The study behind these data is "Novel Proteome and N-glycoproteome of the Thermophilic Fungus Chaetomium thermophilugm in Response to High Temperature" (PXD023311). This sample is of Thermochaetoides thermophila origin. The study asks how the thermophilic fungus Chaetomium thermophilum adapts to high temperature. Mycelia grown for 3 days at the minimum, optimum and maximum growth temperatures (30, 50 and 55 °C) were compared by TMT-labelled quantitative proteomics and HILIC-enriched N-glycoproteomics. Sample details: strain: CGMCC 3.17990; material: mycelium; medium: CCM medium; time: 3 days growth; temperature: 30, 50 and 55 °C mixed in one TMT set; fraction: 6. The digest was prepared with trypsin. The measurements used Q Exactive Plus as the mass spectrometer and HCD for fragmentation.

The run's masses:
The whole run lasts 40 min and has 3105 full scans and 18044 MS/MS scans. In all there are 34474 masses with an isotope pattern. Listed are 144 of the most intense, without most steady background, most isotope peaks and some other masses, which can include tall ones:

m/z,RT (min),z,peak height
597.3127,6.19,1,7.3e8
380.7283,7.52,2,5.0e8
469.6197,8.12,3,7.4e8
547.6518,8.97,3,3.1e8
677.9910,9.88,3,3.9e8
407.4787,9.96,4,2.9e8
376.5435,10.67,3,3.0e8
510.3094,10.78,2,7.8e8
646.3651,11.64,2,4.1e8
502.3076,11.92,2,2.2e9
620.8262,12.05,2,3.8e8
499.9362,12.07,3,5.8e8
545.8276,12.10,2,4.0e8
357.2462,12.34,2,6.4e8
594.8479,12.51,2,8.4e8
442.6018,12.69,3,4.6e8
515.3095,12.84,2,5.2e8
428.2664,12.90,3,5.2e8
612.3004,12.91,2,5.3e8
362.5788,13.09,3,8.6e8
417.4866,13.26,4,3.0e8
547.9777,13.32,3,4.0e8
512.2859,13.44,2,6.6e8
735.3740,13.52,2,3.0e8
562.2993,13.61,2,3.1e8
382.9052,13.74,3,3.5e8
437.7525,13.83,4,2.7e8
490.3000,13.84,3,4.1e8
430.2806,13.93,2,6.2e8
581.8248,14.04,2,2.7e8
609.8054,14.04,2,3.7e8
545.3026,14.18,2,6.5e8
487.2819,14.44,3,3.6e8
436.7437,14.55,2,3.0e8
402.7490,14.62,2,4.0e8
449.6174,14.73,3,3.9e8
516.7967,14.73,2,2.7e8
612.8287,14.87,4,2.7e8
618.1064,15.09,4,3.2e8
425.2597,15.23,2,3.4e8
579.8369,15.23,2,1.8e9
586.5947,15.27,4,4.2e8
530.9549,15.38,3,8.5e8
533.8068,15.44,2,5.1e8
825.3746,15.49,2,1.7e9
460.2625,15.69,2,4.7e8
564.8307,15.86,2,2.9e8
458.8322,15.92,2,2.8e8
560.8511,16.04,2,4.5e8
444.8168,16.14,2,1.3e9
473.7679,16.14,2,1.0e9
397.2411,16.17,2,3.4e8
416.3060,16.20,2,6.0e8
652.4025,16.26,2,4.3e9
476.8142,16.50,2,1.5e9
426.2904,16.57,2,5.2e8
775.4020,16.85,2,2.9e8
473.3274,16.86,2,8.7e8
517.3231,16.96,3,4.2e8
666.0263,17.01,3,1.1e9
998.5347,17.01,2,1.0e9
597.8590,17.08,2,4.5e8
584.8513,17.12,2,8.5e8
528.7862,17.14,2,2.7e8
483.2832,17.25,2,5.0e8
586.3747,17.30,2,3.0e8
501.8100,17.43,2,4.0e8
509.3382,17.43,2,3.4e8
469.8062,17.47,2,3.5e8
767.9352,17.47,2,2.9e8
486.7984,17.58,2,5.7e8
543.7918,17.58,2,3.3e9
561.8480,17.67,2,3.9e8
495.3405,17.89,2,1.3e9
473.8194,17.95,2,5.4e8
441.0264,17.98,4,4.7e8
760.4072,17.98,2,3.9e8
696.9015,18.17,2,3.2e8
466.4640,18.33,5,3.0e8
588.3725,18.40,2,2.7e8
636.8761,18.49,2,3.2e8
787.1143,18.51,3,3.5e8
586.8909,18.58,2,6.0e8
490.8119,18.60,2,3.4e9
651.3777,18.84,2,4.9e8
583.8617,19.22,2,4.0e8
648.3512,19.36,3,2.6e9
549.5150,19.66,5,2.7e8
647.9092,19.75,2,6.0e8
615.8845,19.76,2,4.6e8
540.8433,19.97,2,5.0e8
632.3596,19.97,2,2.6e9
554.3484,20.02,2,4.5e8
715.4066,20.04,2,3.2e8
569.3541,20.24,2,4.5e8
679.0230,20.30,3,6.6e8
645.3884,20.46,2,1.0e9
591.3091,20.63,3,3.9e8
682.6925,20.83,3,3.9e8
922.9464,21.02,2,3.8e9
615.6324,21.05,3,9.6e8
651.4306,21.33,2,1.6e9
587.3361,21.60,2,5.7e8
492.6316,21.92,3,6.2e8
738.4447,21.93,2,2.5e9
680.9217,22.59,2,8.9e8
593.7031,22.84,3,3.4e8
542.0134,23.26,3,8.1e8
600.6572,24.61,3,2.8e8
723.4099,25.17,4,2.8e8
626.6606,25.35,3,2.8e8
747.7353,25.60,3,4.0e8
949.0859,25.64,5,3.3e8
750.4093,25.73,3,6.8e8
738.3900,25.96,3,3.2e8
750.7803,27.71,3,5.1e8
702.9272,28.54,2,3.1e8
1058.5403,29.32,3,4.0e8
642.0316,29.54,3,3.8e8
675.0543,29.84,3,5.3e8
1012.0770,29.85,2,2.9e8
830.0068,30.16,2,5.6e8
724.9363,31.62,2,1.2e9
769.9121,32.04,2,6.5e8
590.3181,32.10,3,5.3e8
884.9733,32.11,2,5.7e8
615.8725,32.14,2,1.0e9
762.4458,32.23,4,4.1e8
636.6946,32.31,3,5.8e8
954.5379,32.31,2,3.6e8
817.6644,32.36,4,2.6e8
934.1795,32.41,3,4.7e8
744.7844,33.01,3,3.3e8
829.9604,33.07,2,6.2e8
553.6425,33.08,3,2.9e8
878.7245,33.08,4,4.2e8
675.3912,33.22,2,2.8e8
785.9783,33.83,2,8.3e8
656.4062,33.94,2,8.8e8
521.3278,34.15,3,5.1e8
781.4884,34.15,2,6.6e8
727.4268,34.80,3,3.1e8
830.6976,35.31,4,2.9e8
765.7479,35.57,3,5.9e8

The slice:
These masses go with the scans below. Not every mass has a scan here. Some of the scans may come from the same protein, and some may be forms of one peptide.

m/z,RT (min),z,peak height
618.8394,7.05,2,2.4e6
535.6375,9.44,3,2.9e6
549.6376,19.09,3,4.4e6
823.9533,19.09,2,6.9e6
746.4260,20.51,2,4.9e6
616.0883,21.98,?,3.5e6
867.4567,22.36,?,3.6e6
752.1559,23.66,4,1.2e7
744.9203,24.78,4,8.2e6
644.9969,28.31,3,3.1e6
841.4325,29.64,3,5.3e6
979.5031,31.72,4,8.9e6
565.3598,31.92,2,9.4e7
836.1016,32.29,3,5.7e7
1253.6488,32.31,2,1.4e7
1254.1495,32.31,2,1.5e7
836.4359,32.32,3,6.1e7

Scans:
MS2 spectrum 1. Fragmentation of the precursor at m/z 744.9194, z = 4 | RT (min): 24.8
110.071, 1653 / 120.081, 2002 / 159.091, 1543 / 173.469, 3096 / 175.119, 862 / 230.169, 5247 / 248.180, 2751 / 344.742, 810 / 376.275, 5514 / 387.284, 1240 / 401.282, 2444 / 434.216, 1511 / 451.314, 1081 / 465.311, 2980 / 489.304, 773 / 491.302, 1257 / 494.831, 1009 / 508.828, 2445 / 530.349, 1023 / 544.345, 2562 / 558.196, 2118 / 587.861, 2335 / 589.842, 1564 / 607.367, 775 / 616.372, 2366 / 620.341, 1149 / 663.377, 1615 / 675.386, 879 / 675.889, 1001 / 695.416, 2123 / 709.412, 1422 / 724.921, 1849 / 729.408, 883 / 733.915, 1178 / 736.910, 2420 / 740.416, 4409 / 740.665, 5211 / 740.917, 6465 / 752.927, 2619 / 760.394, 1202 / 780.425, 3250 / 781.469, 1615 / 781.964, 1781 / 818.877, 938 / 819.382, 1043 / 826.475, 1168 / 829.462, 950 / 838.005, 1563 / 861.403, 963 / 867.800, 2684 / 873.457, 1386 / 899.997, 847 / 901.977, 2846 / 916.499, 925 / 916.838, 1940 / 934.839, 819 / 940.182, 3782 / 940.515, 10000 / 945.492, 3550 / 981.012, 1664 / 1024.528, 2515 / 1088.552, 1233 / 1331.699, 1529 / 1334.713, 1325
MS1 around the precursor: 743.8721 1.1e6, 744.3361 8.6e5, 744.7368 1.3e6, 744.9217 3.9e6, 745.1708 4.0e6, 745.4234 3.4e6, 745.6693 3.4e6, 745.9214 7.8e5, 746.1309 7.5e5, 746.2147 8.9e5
Ranking:
- [TMT6plex]-K[TMT6plex]TLQSASGWSFFSNK[TMT6plex]EDK[TMT6plex] (confidence 99%)
Identified fragments:
imm(F): 120.081
imm(W): 159.091
intact tag: 230.169
b2++: 344.742
y1: 376.275
b3++: 401.282
b4++: 465.311
y4++: 489.304
y2: 491.302
b5++: 508.828
b6++: 544.345
b7++: 587.861
y6++: 589.842
b8-H2O++: 607.367
b8++: 616.372
y3: 620.341
y7++: 663.377
b9++: 709.412
y8++: 736.910
parent-H2O++++: 740.416
parent-NH3++++: 740.665
parent-NH3++++ 13C: 740.917
b10++: 752.927
y9++: 780.425
b16+++: 829.462
b17+++: 867.800
y10++: 873.457
b12++: 899.997
y11++: 901.977
y12++: 945.492
y13++: 981.012
y14++: 1024.528
y15++: 1088.552

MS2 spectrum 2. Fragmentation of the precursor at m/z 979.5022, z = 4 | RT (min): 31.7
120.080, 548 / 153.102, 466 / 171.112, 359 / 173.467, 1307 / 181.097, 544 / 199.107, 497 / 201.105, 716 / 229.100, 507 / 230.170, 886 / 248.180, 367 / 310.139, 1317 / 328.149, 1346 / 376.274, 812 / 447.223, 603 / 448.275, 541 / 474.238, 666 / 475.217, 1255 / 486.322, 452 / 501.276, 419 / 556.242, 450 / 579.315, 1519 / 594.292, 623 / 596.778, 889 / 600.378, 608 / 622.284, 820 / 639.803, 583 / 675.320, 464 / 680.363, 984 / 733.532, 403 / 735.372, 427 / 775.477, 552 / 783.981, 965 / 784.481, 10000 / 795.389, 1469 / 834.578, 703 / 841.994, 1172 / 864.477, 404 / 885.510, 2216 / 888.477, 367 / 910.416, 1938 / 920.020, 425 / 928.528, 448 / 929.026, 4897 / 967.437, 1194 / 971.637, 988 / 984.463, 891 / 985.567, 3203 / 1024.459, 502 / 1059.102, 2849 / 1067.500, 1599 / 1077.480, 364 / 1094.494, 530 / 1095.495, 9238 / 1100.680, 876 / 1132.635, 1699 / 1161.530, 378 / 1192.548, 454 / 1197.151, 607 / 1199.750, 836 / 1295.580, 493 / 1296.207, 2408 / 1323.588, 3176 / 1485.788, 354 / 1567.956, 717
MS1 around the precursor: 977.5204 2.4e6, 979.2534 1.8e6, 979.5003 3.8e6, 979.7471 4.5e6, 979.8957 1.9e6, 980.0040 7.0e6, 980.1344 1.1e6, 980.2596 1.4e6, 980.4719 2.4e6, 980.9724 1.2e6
Ranking:
- [TMT6plex]-AFMTDDGQPMPTEFFLSSDPSAIVEHTK[TMT6plex]K[TMT6plex] picked at isotope +1 (confidence 99%)
Identified fragments:
imm(F): 120.080
int. PT-CO: 171.112
int. PT-H2O: 181.097
int. PT: 199.107
int. PM-CO: 201.105
int. PM: 229.100
intact tag: 230.170
int. PTE-H2O: 310.139
int. PTE: 328.149
y1: 376.274
b2: 448.275
int. PTEF: 475.217
y4++: 486.322
int. PMPTE: 556.242
b3: 579.315
y6++: 600.378
int. PTEFF: 622.284
b4: 680.363
y2: 733.532
int. PTEFFL: 735.372
y10-H2O++: 775.477
y10++: 784.481
b5: 795.389
y3: 834.578
y11++: 841.994
y19+++: 864.477
y12++: 885.510
b6: 910.416
y13-H2O++: 920.020
y13++: 929.026
b7: 967.437
y4: 971.637
y14++: 985.567
y15++: 1059.102
a8: 1067.500
b8-H2O: 1077.480
b8: 1095.495
y5: 1100.680
y16++: 1132.635
b9: 1192.548
y17++: 1197.151
y6: 1199.750
y19++: 1296.207
b10: 1323.588
y10: 1567.956

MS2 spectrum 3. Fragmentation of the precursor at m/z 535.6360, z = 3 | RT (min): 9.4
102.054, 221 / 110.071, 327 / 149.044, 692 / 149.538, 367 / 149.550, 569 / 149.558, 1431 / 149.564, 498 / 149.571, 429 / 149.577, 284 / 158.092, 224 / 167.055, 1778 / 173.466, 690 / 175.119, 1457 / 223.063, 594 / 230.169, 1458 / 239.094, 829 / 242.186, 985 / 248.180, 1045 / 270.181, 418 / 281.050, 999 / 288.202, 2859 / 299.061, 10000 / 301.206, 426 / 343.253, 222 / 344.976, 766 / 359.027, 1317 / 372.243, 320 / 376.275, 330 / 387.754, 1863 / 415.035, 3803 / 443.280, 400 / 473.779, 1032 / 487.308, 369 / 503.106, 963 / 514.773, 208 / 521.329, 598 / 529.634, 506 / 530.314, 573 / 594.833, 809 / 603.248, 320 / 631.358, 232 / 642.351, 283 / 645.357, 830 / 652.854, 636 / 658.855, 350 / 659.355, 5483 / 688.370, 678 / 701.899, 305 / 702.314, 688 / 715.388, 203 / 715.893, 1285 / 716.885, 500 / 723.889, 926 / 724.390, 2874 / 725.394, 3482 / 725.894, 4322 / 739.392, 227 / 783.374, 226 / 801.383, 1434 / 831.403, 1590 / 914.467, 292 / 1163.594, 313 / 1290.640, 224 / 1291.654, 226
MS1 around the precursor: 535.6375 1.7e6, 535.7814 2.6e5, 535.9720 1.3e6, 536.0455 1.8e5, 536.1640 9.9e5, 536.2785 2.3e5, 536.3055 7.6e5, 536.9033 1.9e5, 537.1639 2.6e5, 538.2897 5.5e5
Ranking:
- [TMT6plex]-AAASEGDK[TMT6plex]EIR (confidence 99%)
Identified fragments:
imm(E): 102.054
y1-NH3: 158.092
y1: 175.119
intact tag: 230.169
y2: 288.202
b1: 301.206
b2: 372.243
y4++: 387.754
b3: 443.280
y6++: 473.779
parent-H2O+++: 529.634
b4: 530.314
b8++: 594.833
a5: 631.358
y10++: 652.854
b5: 659.355
b10++: 715.893
b7: 831.403

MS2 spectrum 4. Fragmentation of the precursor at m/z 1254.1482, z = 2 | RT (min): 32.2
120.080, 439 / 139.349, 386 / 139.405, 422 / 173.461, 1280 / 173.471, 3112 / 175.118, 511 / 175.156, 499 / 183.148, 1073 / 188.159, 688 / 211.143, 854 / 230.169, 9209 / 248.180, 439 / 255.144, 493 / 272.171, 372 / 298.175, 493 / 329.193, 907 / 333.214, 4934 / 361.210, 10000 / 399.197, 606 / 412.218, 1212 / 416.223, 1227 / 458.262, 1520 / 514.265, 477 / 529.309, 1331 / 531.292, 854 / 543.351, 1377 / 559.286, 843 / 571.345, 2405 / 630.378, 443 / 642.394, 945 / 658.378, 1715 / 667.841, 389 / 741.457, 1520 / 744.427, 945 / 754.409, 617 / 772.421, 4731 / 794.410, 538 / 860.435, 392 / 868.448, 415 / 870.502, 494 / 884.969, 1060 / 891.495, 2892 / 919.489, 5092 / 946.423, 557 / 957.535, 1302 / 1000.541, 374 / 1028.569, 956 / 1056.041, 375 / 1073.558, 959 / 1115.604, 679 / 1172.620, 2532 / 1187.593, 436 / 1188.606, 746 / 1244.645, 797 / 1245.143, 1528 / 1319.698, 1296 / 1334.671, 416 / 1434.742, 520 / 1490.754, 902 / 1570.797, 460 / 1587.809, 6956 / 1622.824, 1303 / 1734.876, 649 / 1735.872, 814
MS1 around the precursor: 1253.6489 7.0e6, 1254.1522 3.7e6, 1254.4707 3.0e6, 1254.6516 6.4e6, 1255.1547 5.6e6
Ranking:
- [TMT6plex]-MPISNFPGNFGSASEVIISGPR picked at isotope +1 (confidence 99%)
Identified fragments:
imm(F): 120.080
y1: 175.118
int. PI-CO: 183.148
int. PI: 211.143
intact tag: 230.169
y2-NH3: 255.144
y2: 272.171
int. PIS: 298.175
y3: 329.193
a1: 333.214
b1: 361.210
y4-NH3: 399.197
int. PISN: 412.218
y4: 416.223
b2: 458.262
y5: 529.309
a3: 543.351
int. PISNF: 559.286
b3: 571.345
a4: 630.378
y6: 642.394
b4: 658.378
y7: 741.457
a5: 744.427
b5-H2O: 754.409
b5: 772.421
y16++: 794.410
y8: 870.502
a6: 891.495
b6: 919.489
y9: 957.535
y10: 1028.569
b8: 1073.558
y11: 1115.604
y12: 1172.620
b9: 1187.593
b9 13C: 1188.606
parent-H2O++: 1244.645
parent-NH3++: 1245.143
y13: 1319.698
b10: 1334.671
y15: 1490.754
y16: 1587.809
y17: 1734.876
y17 13C: 1735.872

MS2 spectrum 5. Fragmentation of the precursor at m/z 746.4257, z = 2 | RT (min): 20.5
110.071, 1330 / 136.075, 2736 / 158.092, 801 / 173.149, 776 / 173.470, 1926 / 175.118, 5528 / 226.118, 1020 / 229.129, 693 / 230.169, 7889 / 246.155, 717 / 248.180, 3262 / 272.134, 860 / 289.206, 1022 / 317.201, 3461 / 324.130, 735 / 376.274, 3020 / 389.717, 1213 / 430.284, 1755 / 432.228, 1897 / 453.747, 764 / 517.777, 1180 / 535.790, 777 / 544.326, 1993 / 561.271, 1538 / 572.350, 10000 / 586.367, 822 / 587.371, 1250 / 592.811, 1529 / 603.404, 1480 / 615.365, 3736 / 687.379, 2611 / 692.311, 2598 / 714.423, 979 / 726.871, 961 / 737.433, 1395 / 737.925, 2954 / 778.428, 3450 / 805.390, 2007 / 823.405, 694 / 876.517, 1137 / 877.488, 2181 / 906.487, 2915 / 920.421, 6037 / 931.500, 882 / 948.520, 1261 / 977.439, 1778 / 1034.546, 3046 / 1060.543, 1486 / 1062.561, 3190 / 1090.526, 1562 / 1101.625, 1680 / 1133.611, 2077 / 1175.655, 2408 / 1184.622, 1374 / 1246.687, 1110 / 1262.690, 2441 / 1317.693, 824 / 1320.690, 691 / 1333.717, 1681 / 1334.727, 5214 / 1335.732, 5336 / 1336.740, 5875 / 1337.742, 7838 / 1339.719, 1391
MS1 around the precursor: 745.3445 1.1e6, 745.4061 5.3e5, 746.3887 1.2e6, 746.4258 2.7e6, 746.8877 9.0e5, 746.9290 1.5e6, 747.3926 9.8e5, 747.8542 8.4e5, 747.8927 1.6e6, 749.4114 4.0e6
Ranking:
- [TMT6plex]-SLNAYQQVIAR (confidence 99%)
Identified fragments:
imm(Y): 136.075
y1-NH3: 158.092
y1: 175.118
y2-NH3: 229.129
intact tag: 230.169
y2: 246.155
a1: 289.206
b1: 317.201
b2: 430.284
b3: 544.326
y5: 586.367
a4: 587.371
b4: 615.365
y6: 714.423
b5: 778.428
y7: 877.488
b6: 906.487
y8-NH3: 931.500
y8: 948.520
b7: 1034.546
y9: 1062.561
b8: 1133.611
y10: 1175.655
b9: 1246.687

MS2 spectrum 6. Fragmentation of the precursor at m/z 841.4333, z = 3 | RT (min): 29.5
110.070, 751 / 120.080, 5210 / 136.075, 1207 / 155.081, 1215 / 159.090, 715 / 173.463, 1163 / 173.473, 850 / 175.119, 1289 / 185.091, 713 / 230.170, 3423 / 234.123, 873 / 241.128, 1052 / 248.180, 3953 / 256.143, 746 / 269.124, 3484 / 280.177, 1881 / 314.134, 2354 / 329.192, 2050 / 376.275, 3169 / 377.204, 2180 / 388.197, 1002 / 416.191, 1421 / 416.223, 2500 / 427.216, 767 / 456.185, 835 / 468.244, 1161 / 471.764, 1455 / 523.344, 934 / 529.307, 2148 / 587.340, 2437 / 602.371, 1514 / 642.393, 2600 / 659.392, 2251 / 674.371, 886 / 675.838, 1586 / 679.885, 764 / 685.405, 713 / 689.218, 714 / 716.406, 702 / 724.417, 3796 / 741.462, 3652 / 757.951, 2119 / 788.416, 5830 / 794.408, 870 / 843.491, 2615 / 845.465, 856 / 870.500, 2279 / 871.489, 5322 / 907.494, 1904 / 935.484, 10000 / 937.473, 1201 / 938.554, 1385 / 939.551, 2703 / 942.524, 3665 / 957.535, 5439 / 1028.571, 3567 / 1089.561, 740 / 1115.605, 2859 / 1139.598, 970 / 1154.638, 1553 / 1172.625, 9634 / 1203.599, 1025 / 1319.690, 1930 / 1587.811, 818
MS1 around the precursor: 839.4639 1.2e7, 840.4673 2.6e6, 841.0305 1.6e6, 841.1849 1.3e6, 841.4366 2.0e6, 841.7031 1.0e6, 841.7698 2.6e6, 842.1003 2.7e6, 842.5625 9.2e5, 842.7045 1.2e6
Ranking:
- [TMT6plex]-M[Oxidation]PISNFPGNFGSASEVIISGPR (confidence 99%)
Identified fragments:
imm(F): 120.080
int. PG: 155.081
y1: 175.119
intact tag: 230.170
int. PGN: 269.124
y3: 329.192
b1: 377.204
int. NFPG: 416.191
y4: 416.223
b3-CH4SO: 523.344
y5: 529.307
b3: 587.340
y6: 642.393
b4: 674.371
b5-CH4SO: 724.417
y7: 741.462
b5: 788.416
y16++: 794.408
y8: 870.500
b6-CH4SO: 871.489
a6: 907.494
b6: 935.484
y9: 957.535
y10: 1028.571
b8: 1089.561
y11: 1115.605
b9-CH4SO: 1139.598
y12: 1172.625
b9: 1203.599
y13: 1319.690
y16: 1587.811

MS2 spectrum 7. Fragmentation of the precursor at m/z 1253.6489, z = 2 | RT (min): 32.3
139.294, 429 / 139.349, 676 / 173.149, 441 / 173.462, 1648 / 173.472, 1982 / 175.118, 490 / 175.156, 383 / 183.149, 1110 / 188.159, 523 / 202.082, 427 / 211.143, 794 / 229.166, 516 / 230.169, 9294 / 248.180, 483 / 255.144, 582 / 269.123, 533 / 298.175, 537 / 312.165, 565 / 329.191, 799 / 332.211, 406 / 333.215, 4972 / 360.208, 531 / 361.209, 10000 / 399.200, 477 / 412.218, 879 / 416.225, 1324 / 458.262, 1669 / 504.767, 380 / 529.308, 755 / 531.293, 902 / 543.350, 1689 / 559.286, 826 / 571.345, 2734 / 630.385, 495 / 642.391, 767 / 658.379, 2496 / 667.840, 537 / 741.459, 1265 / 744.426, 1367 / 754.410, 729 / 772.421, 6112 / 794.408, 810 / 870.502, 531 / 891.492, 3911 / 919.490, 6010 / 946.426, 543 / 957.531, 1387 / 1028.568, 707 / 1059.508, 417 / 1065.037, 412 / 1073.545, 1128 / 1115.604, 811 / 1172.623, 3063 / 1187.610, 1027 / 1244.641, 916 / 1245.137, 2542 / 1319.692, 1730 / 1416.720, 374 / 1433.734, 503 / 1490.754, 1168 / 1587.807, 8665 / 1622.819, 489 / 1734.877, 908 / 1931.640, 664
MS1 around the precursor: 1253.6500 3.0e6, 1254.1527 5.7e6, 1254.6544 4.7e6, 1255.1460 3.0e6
Relative to scan 6, this peptide measures about 15.99 Da lighter. The peaks in common include that scan's y8, y9, y10, y11, y12, y13, y16 and y16++. Moved by the same mass: scan 6's b1 to 361.209, b3 to 571.345, b4 to 658.379, b5 to 772.421, b6 to 919.490.
Ranking:
- [TMT6plex]-MPISNFPGNFGSASEVIISGPR (confidence 99%)
Identified fragments:
y1: 175.118
int. PI-CO: 183.149
int. SN: 202.082
int. PI: 211.143
intact tag: 230.169
y2-NH3: 255.144
int. PGN: 269.123
int. PIS: 298.175
y3-NH3: 312.165
y3: 329.191
a1: 333.215
b1: 361.209
y4-NH3: 399.200
int. PISN: 412.218
y4: 416.225
b2: 458.262
y5: 529.308
a3: 543.350
int. PISNF: 559.286
b3: 571.345
a4: 630.385
y6: 642.391
b4: 658.379
y7: 741.459
a5: 744.426
b5-H2O: 754.410
b5: 772.421
y16++: 794.408
y8: 870.502
a6: 891.492
b6: 919.490
y9: 957.531
y10: 1028.568
y21-NH3++: 1065.037
y11: 1115.604
y12: 1172.623
b9: 1187.610
parent-H2O++: 1244.641
parent-NH3++: 1245.137
y13: 1319.692
y14-NH3: 1416.720
y14: 1433.734
y15: 1490.754
y16: 1587.807
y17: 1734.877

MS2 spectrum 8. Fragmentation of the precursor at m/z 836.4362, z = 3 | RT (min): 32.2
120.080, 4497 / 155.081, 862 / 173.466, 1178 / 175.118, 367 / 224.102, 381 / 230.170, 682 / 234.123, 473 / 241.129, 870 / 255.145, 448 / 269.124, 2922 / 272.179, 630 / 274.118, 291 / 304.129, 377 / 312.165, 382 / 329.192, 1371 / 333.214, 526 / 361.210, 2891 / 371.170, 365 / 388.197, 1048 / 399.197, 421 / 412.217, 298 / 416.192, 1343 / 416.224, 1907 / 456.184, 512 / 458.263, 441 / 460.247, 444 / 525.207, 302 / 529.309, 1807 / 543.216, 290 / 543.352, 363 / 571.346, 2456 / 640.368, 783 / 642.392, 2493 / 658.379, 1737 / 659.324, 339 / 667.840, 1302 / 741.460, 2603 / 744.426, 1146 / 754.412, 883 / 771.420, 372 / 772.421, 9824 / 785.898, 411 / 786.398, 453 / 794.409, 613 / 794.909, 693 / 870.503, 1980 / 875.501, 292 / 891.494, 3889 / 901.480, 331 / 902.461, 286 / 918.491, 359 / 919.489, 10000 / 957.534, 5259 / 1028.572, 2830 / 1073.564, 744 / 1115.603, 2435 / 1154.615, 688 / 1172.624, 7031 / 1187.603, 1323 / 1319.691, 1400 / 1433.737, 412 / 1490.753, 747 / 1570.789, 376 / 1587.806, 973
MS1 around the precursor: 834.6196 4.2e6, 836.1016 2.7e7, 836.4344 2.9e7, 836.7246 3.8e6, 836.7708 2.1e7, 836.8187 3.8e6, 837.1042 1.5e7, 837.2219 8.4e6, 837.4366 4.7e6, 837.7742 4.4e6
Ranking:
- [TMT6plex]-MPISNFPGNFGSASEVIISGPR picked at isotope +1 (confidence 99%)
Identified fragments:
imm(F): 120.080
int. PG: 155.081
y1: 175.118
intact tag: 230.170
y2-NH3: 255.145
int. PGN: 269.124
y3-NH3: 312.165
y3: 329.192
a1: 333.214
b1: 361.210
y4-NH3: 399.197
int. PISN: 412.217
int. NFPG: 416.192
y4: 416.224
b2: 458.263
y5: 529.309
a3: 543.352
b3: 571.346
b4-H2O: 640.368
y6: 642.392
b4: 658.379
y7: 741.460
a5: 744.426
b5-H2O: 754.412
b5: 772.421
y16-NH3++: 785.898
y16-NH3++ 13C: 786.398
y16++: 794.409
y16++ 13C: 794.909
y8: 870.503
a6: 891.494
b6-H2O: 901.480
b6-NH3: 902.461
b6: 919.489
y9: 957.534
y10: 1028.572
b8: 1073.564
y11: 1115.603
y12-H2O: 1154.615
y12: 1172.624
b9: 1187.603
y13: 1319.691
y14: 1433.737
y15: 1490.753
y16-NH3: 1570.789
y16: 1587.806

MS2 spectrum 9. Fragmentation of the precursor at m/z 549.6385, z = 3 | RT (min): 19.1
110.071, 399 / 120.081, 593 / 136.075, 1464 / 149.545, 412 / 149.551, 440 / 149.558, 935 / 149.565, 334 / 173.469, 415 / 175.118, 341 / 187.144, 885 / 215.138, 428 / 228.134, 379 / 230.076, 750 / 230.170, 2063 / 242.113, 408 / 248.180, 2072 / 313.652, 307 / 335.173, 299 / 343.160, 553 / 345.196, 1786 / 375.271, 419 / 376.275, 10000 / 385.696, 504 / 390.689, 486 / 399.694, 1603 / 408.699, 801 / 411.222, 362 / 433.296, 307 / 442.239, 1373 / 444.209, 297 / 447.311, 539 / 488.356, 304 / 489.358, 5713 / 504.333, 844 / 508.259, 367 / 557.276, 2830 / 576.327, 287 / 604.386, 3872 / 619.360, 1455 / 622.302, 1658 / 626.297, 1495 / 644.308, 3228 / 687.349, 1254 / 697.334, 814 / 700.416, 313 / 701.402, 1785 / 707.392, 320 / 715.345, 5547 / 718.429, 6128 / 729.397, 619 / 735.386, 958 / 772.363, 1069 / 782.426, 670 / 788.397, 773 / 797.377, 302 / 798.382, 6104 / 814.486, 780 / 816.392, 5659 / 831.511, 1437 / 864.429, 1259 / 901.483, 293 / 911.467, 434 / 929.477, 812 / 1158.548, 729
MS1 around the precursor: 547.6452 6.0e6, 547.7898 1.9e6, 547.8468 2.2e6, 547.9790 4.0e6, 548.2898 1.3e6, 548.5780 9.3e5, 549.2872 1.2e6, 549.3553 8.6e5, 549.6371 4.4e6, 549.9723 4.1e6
Ranking:
- [TMT6plex]-DPDSATLNDIK[TMT6plex] (confidence 99%)
Identified fragments:
int. TL-CO: 187.144
int. TL: 215.138
int. LN: 228.134
int. ND: 230.076
intact tag: 230.170
int. LND: 343.160
b1: 345.196
y1: 376.275
int. TLND: 444.209
y2: 489.358
b3: 557.276
y3: 604.386
b4-H2O: 626.297
b4: 644.308
a5: 687.349
b5-H2O: 697.334
y4-H2O: 700.416
y4-NH3: 701.402
b5: 715.345
y4: 718.429
a6: 788.397
b6-H2O: 798.382
y5-NH3: 814.486
b6: 816.392
y5: 831.511
a7: 901.483
b7-H2O: 911.467
b7: 929.477
b9: 1158.548

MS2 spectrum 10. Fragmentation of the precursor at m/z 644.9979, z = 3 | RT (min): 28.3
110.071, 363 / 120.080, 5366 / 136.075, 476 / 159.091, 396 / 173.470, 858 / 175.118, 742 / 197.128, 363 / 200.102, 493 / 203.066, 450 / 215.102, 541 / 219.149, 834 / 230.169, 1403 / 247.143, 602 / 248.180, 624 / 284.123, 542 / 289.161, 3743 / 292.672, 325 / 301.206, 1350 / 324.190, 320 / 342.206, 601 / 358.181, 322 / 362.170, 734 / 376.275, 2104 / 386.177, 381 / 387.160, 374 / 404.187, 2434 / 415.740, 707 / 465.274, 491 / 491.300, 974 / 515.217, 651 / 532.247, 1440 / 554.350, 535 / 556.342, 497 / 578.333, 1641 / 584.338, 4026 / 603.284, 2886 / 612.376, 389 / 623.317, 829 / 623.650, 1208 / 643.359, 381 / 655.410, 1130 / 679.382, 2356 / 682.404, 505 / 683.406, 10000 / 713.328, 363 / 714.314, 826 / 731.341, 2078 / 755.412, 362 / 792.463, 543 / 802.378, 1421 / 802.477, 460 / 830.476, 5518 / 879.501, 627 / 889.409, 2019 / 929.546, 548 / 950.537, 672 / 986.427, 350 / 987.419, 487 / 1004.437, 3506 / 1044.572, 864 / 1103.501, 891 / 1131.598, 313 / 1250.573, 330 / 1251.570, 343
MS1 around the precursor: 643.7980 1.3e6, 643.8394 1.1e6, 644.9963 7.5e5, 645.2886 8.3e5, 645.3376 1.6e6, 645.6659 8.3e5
Ranking:
- [TMT6plex]-APWVFVDSAQAQN[Deamidated]GGR (confidence 99%)
Identified fragments:
imm(F): 120.080
imm(W): 159.091
y1: 175.118
int. AQ: 200.102
int. DS: 203.066
int. VD: 215.102
int. VF-CO: 219.149
intact tag: 230.169
int. VF: 247.143
y3: 289.161
b1: 301.206
int. FVD: 362.170
y4-H2O: 386.177
y4-NH3: 387.160
y4: 404.187
y5-NH3: 515.217
y5: 532.247
a3: 556.342
b3: 584.338
y6: 603.284
a4: 655.410
b4: 683.406
y7-NH3: 714.314
y7: 731.341
y8: 802.378
a5: 802.477
b5: 830.476
y9: 889.409
b6: 929.546
y10-H2O: 986.427
y10-NH3: 987.419
y10: 1004.437
b7: 1044.572
y11: 1103.501
b8: 1131.598
y12: 1250.573
y12 13C: 1251.570

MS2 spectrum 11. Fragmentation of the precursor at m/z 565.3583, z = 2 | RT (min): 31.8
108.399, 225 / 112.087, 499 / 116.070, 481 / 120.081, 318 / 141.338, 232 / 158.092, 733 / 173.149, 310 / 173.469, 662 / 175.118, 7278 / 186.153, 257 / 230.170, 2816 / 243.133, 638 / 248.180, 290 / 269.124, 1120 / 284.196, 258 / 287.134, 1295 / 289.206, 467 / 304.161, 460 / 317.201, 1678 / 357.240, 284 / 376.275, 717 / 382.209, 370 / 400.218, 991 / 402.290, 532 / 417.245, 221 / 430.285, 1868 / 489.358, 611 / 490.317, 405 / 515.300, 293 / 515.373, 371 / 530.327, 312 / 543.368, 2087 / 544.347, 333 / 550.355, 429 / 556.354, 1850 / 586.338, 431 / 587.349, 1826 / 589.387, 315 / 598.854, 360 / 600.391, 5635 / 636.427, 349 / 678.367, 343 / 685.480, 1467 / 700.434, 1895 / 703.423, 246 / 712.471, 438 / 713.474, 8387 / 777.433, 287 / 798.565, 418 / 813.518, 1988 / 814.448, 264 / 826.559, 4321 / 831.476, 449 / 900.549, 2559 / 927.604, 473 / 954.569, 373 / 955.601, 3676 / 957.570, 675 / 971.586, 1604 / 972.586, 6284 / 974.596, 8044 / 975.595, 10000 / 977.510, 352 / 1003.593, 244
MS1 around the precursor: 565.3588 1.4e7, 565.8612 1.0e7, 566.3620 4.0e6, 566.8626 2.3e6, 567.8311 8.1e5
Ranking:
- [TMT6plex]-SLLGLLER (confidence 99%)
Identified fragments:
imm(R-NH3): 112.087
y1-NH3: 158.092
y1: 175.118
intact tag: 230.170
int. LE: 243.133
int. LLG: 284.196
y2-NH3: 287.134
a1: 289.206
y2: 304.161
b1: 317.201
y3-NH3: 400.218
a2: 402.290
y3: 417.245
b2: 430.285
a3: 515.373
y4: 530.327
b3: 543.368
parent-H2O++: 556.354
y5: 587.349
b4: 600.391
a5: 685.480
y6: 700.434
b5: 713.474
a6: 798.565
y7: 813.518
b6: 826.559
a7: 927.604
b7: 955.601

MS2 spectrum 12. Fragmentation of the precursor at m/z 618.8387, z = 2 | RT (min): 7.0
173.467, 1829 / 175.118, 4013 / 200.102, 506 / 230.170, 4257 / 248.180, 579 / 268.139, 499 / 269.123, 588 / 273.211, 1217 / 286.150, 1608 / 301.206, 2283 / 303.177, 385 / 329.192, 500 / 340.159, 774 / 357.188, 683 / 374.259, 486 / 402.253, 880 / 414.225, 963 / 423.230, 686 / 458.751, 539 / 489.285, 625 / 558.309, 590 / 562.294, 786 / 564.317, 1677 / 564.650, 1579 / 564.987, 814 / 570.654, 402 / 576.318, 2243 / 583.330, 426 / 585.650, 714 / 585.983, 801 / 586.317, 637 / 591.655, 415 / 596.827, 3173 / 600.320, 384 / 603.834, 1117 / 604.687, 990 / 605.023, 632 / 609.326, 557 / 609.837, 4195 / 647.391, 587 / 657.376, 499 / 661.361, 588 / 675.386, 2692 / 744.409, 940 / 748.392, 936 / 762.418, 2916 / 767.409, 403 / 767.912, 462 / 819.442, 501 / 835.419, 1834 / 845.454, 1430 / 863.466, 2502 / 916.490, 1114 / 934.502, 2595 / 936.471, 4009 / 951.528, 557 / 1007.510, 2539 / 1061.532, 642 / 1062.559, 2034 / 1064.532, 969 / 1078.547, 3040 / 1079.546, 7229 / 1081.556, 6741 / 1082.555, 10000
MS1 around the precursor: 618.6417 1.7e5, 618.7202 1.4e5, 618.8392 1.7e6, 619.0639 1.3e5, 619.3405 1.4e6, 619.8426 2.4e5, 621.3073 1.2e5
Ranking:
- [TMT6plex]-ATSSVSTAQR (confidence 99%)
Identified fragments:
y1: 175.118
int. AQ: 200.102
intact tag: 230.170
a1: 273.211
y2-NH3: 286.150
b1: 301.206
y2: 303.177
y3-NH3: 357.188
a2: 374.259
b2: 402.253
b3: 489.285
b4-H2O: 558.309
y5: 562.294
b4: 576.318
parent-H2O++: 609.837
a5: 647.391
b5-H2O: 657.376
y6: 661.361
b5: 675.386
b6-H2O: 744.409
y7: 748.392
b6: 762.418
y8: 835.419
b7-H2O: 845.454
b7: 863.466
b8-H2O: 916.490
b8: 934.502
y9: 936.471
b9: 1062.559

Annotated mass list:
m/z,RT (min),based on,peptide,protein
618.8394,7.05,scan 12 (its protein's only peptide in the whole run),[TMT6plex]-ATSSVSTAQR,YTM1 (rests on one peptide)
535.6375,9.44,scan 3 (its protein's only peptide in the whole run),[TMT6plex]-AAASEGDK[TMT6plex]EIR,Putative finger protein (G0SFE1) (rests on one peptide)
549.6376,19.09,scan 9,[TMT6plex]-DPDSATLNDIK[TMT6plex],"2,5-diamino-6-ribosylamino-4(3H)-pyrimidinone 5'-phosphate reductase (G0S5K8)"
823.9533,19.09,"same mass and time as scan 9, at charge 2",[TMT6plex]-DPDSATLNDIK[TMT6plex],"2,5-diamino-6-ribosylamino-4(3H)-pyrimidinone 5'-phosphate reductase (G0S5K8)"
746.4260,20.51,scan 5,[TMT6plex]-SLNAYQQVIAR,glutamine--fructose-6-phosphate transaminase (isomerizing) (G0RZP9)
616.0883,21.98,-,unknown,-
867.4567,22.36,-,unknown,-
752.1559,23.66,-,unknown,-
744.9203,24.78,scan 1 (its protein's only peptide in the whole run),[TMT6plex]-K[TMT6plex]TLQSASGWSFFSNK[TMT6plex]EDK[TMT6plex],Vesicular-fusion protein sec17-like protein (G0S051) (rests on one peptide)
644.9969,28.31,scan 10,[TMT6plex]-APWVFVDSAQAQN[Deamidated]GGR,"2,5-diamino-6-ribosylamino-4(3H)-pyrimidinone 5'-phosphate reductase (G0S5K8)"
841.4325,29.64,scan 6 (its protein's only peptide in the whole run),[TMT6plex]-M[Oxidation]PISNFPGNFGSASEVIISGPR,Alpha-L-arabinofuranosidase (G0S6F6) (rests on one peptide)
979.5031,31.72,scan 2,[TMT6plex]-AFMTDDGQPMPTEFFLSSDPSAIVEHTK[TMT6plex]K[TMT6plex] picked at isotope +1,glutamine--fructose-6-phosphate transaminase (isomerizing) (G0RZP9)
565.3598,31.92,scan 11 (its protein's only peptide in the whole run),[TMT6plex]-SLLGLLER,26S proteasome regulatory subunit rpn5-like protein (G0S1L4) (rests on one peptide)
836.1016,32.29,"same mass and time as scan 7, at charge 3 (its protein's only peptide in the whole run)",[TMT6plex]-MPISNFPGNFGSASEVIISGPR,Alpha-L-arabinofuranosidase (G0S6F6) (rests on one peptide)
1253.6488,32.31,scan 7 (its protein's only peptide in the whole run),[TMT6plex]-MPISNFPGNFGSASEVIISGPR,Alpha-L-arabinofuranosidase (G0S6F6) (rests on one peptide)
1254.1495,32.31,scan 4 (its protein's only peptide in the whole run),[TMT6plex]-MPISNFPGNFGSASEVIISGPR picked at isotope +1,Alpha-L-arabinofuranosidase (G0S6F6) (rests on one peptide)
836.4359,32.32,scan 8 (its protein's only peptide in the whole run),[TMT6plex]-MPISNFPGNFGSASEVIISGPR picked at isotope +1,Alpha-L-arabinofuranosidase (G0S6F6) (rests on one peptide)

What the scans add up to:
- Scans 2 and 5: 2 peptides of glutamine--fructose-6-phosphate transaminase (isomerizing) (CTHT_0003740, G0RZP9, Chaetomium thermophilum). These scans cover residues 314-342 and 673-683 of its 752 residues.
- Scans 9 and 10: 2 peptides of 2,5-diamino-6-ribosylamino-4(3H)-pyrimidinone 5'-phosphate reductase (CTHT_0033310, G0S5K8, Chaetomium thermophilum). These scans cover residues 168-183 and 722-732 of its 1122 residues.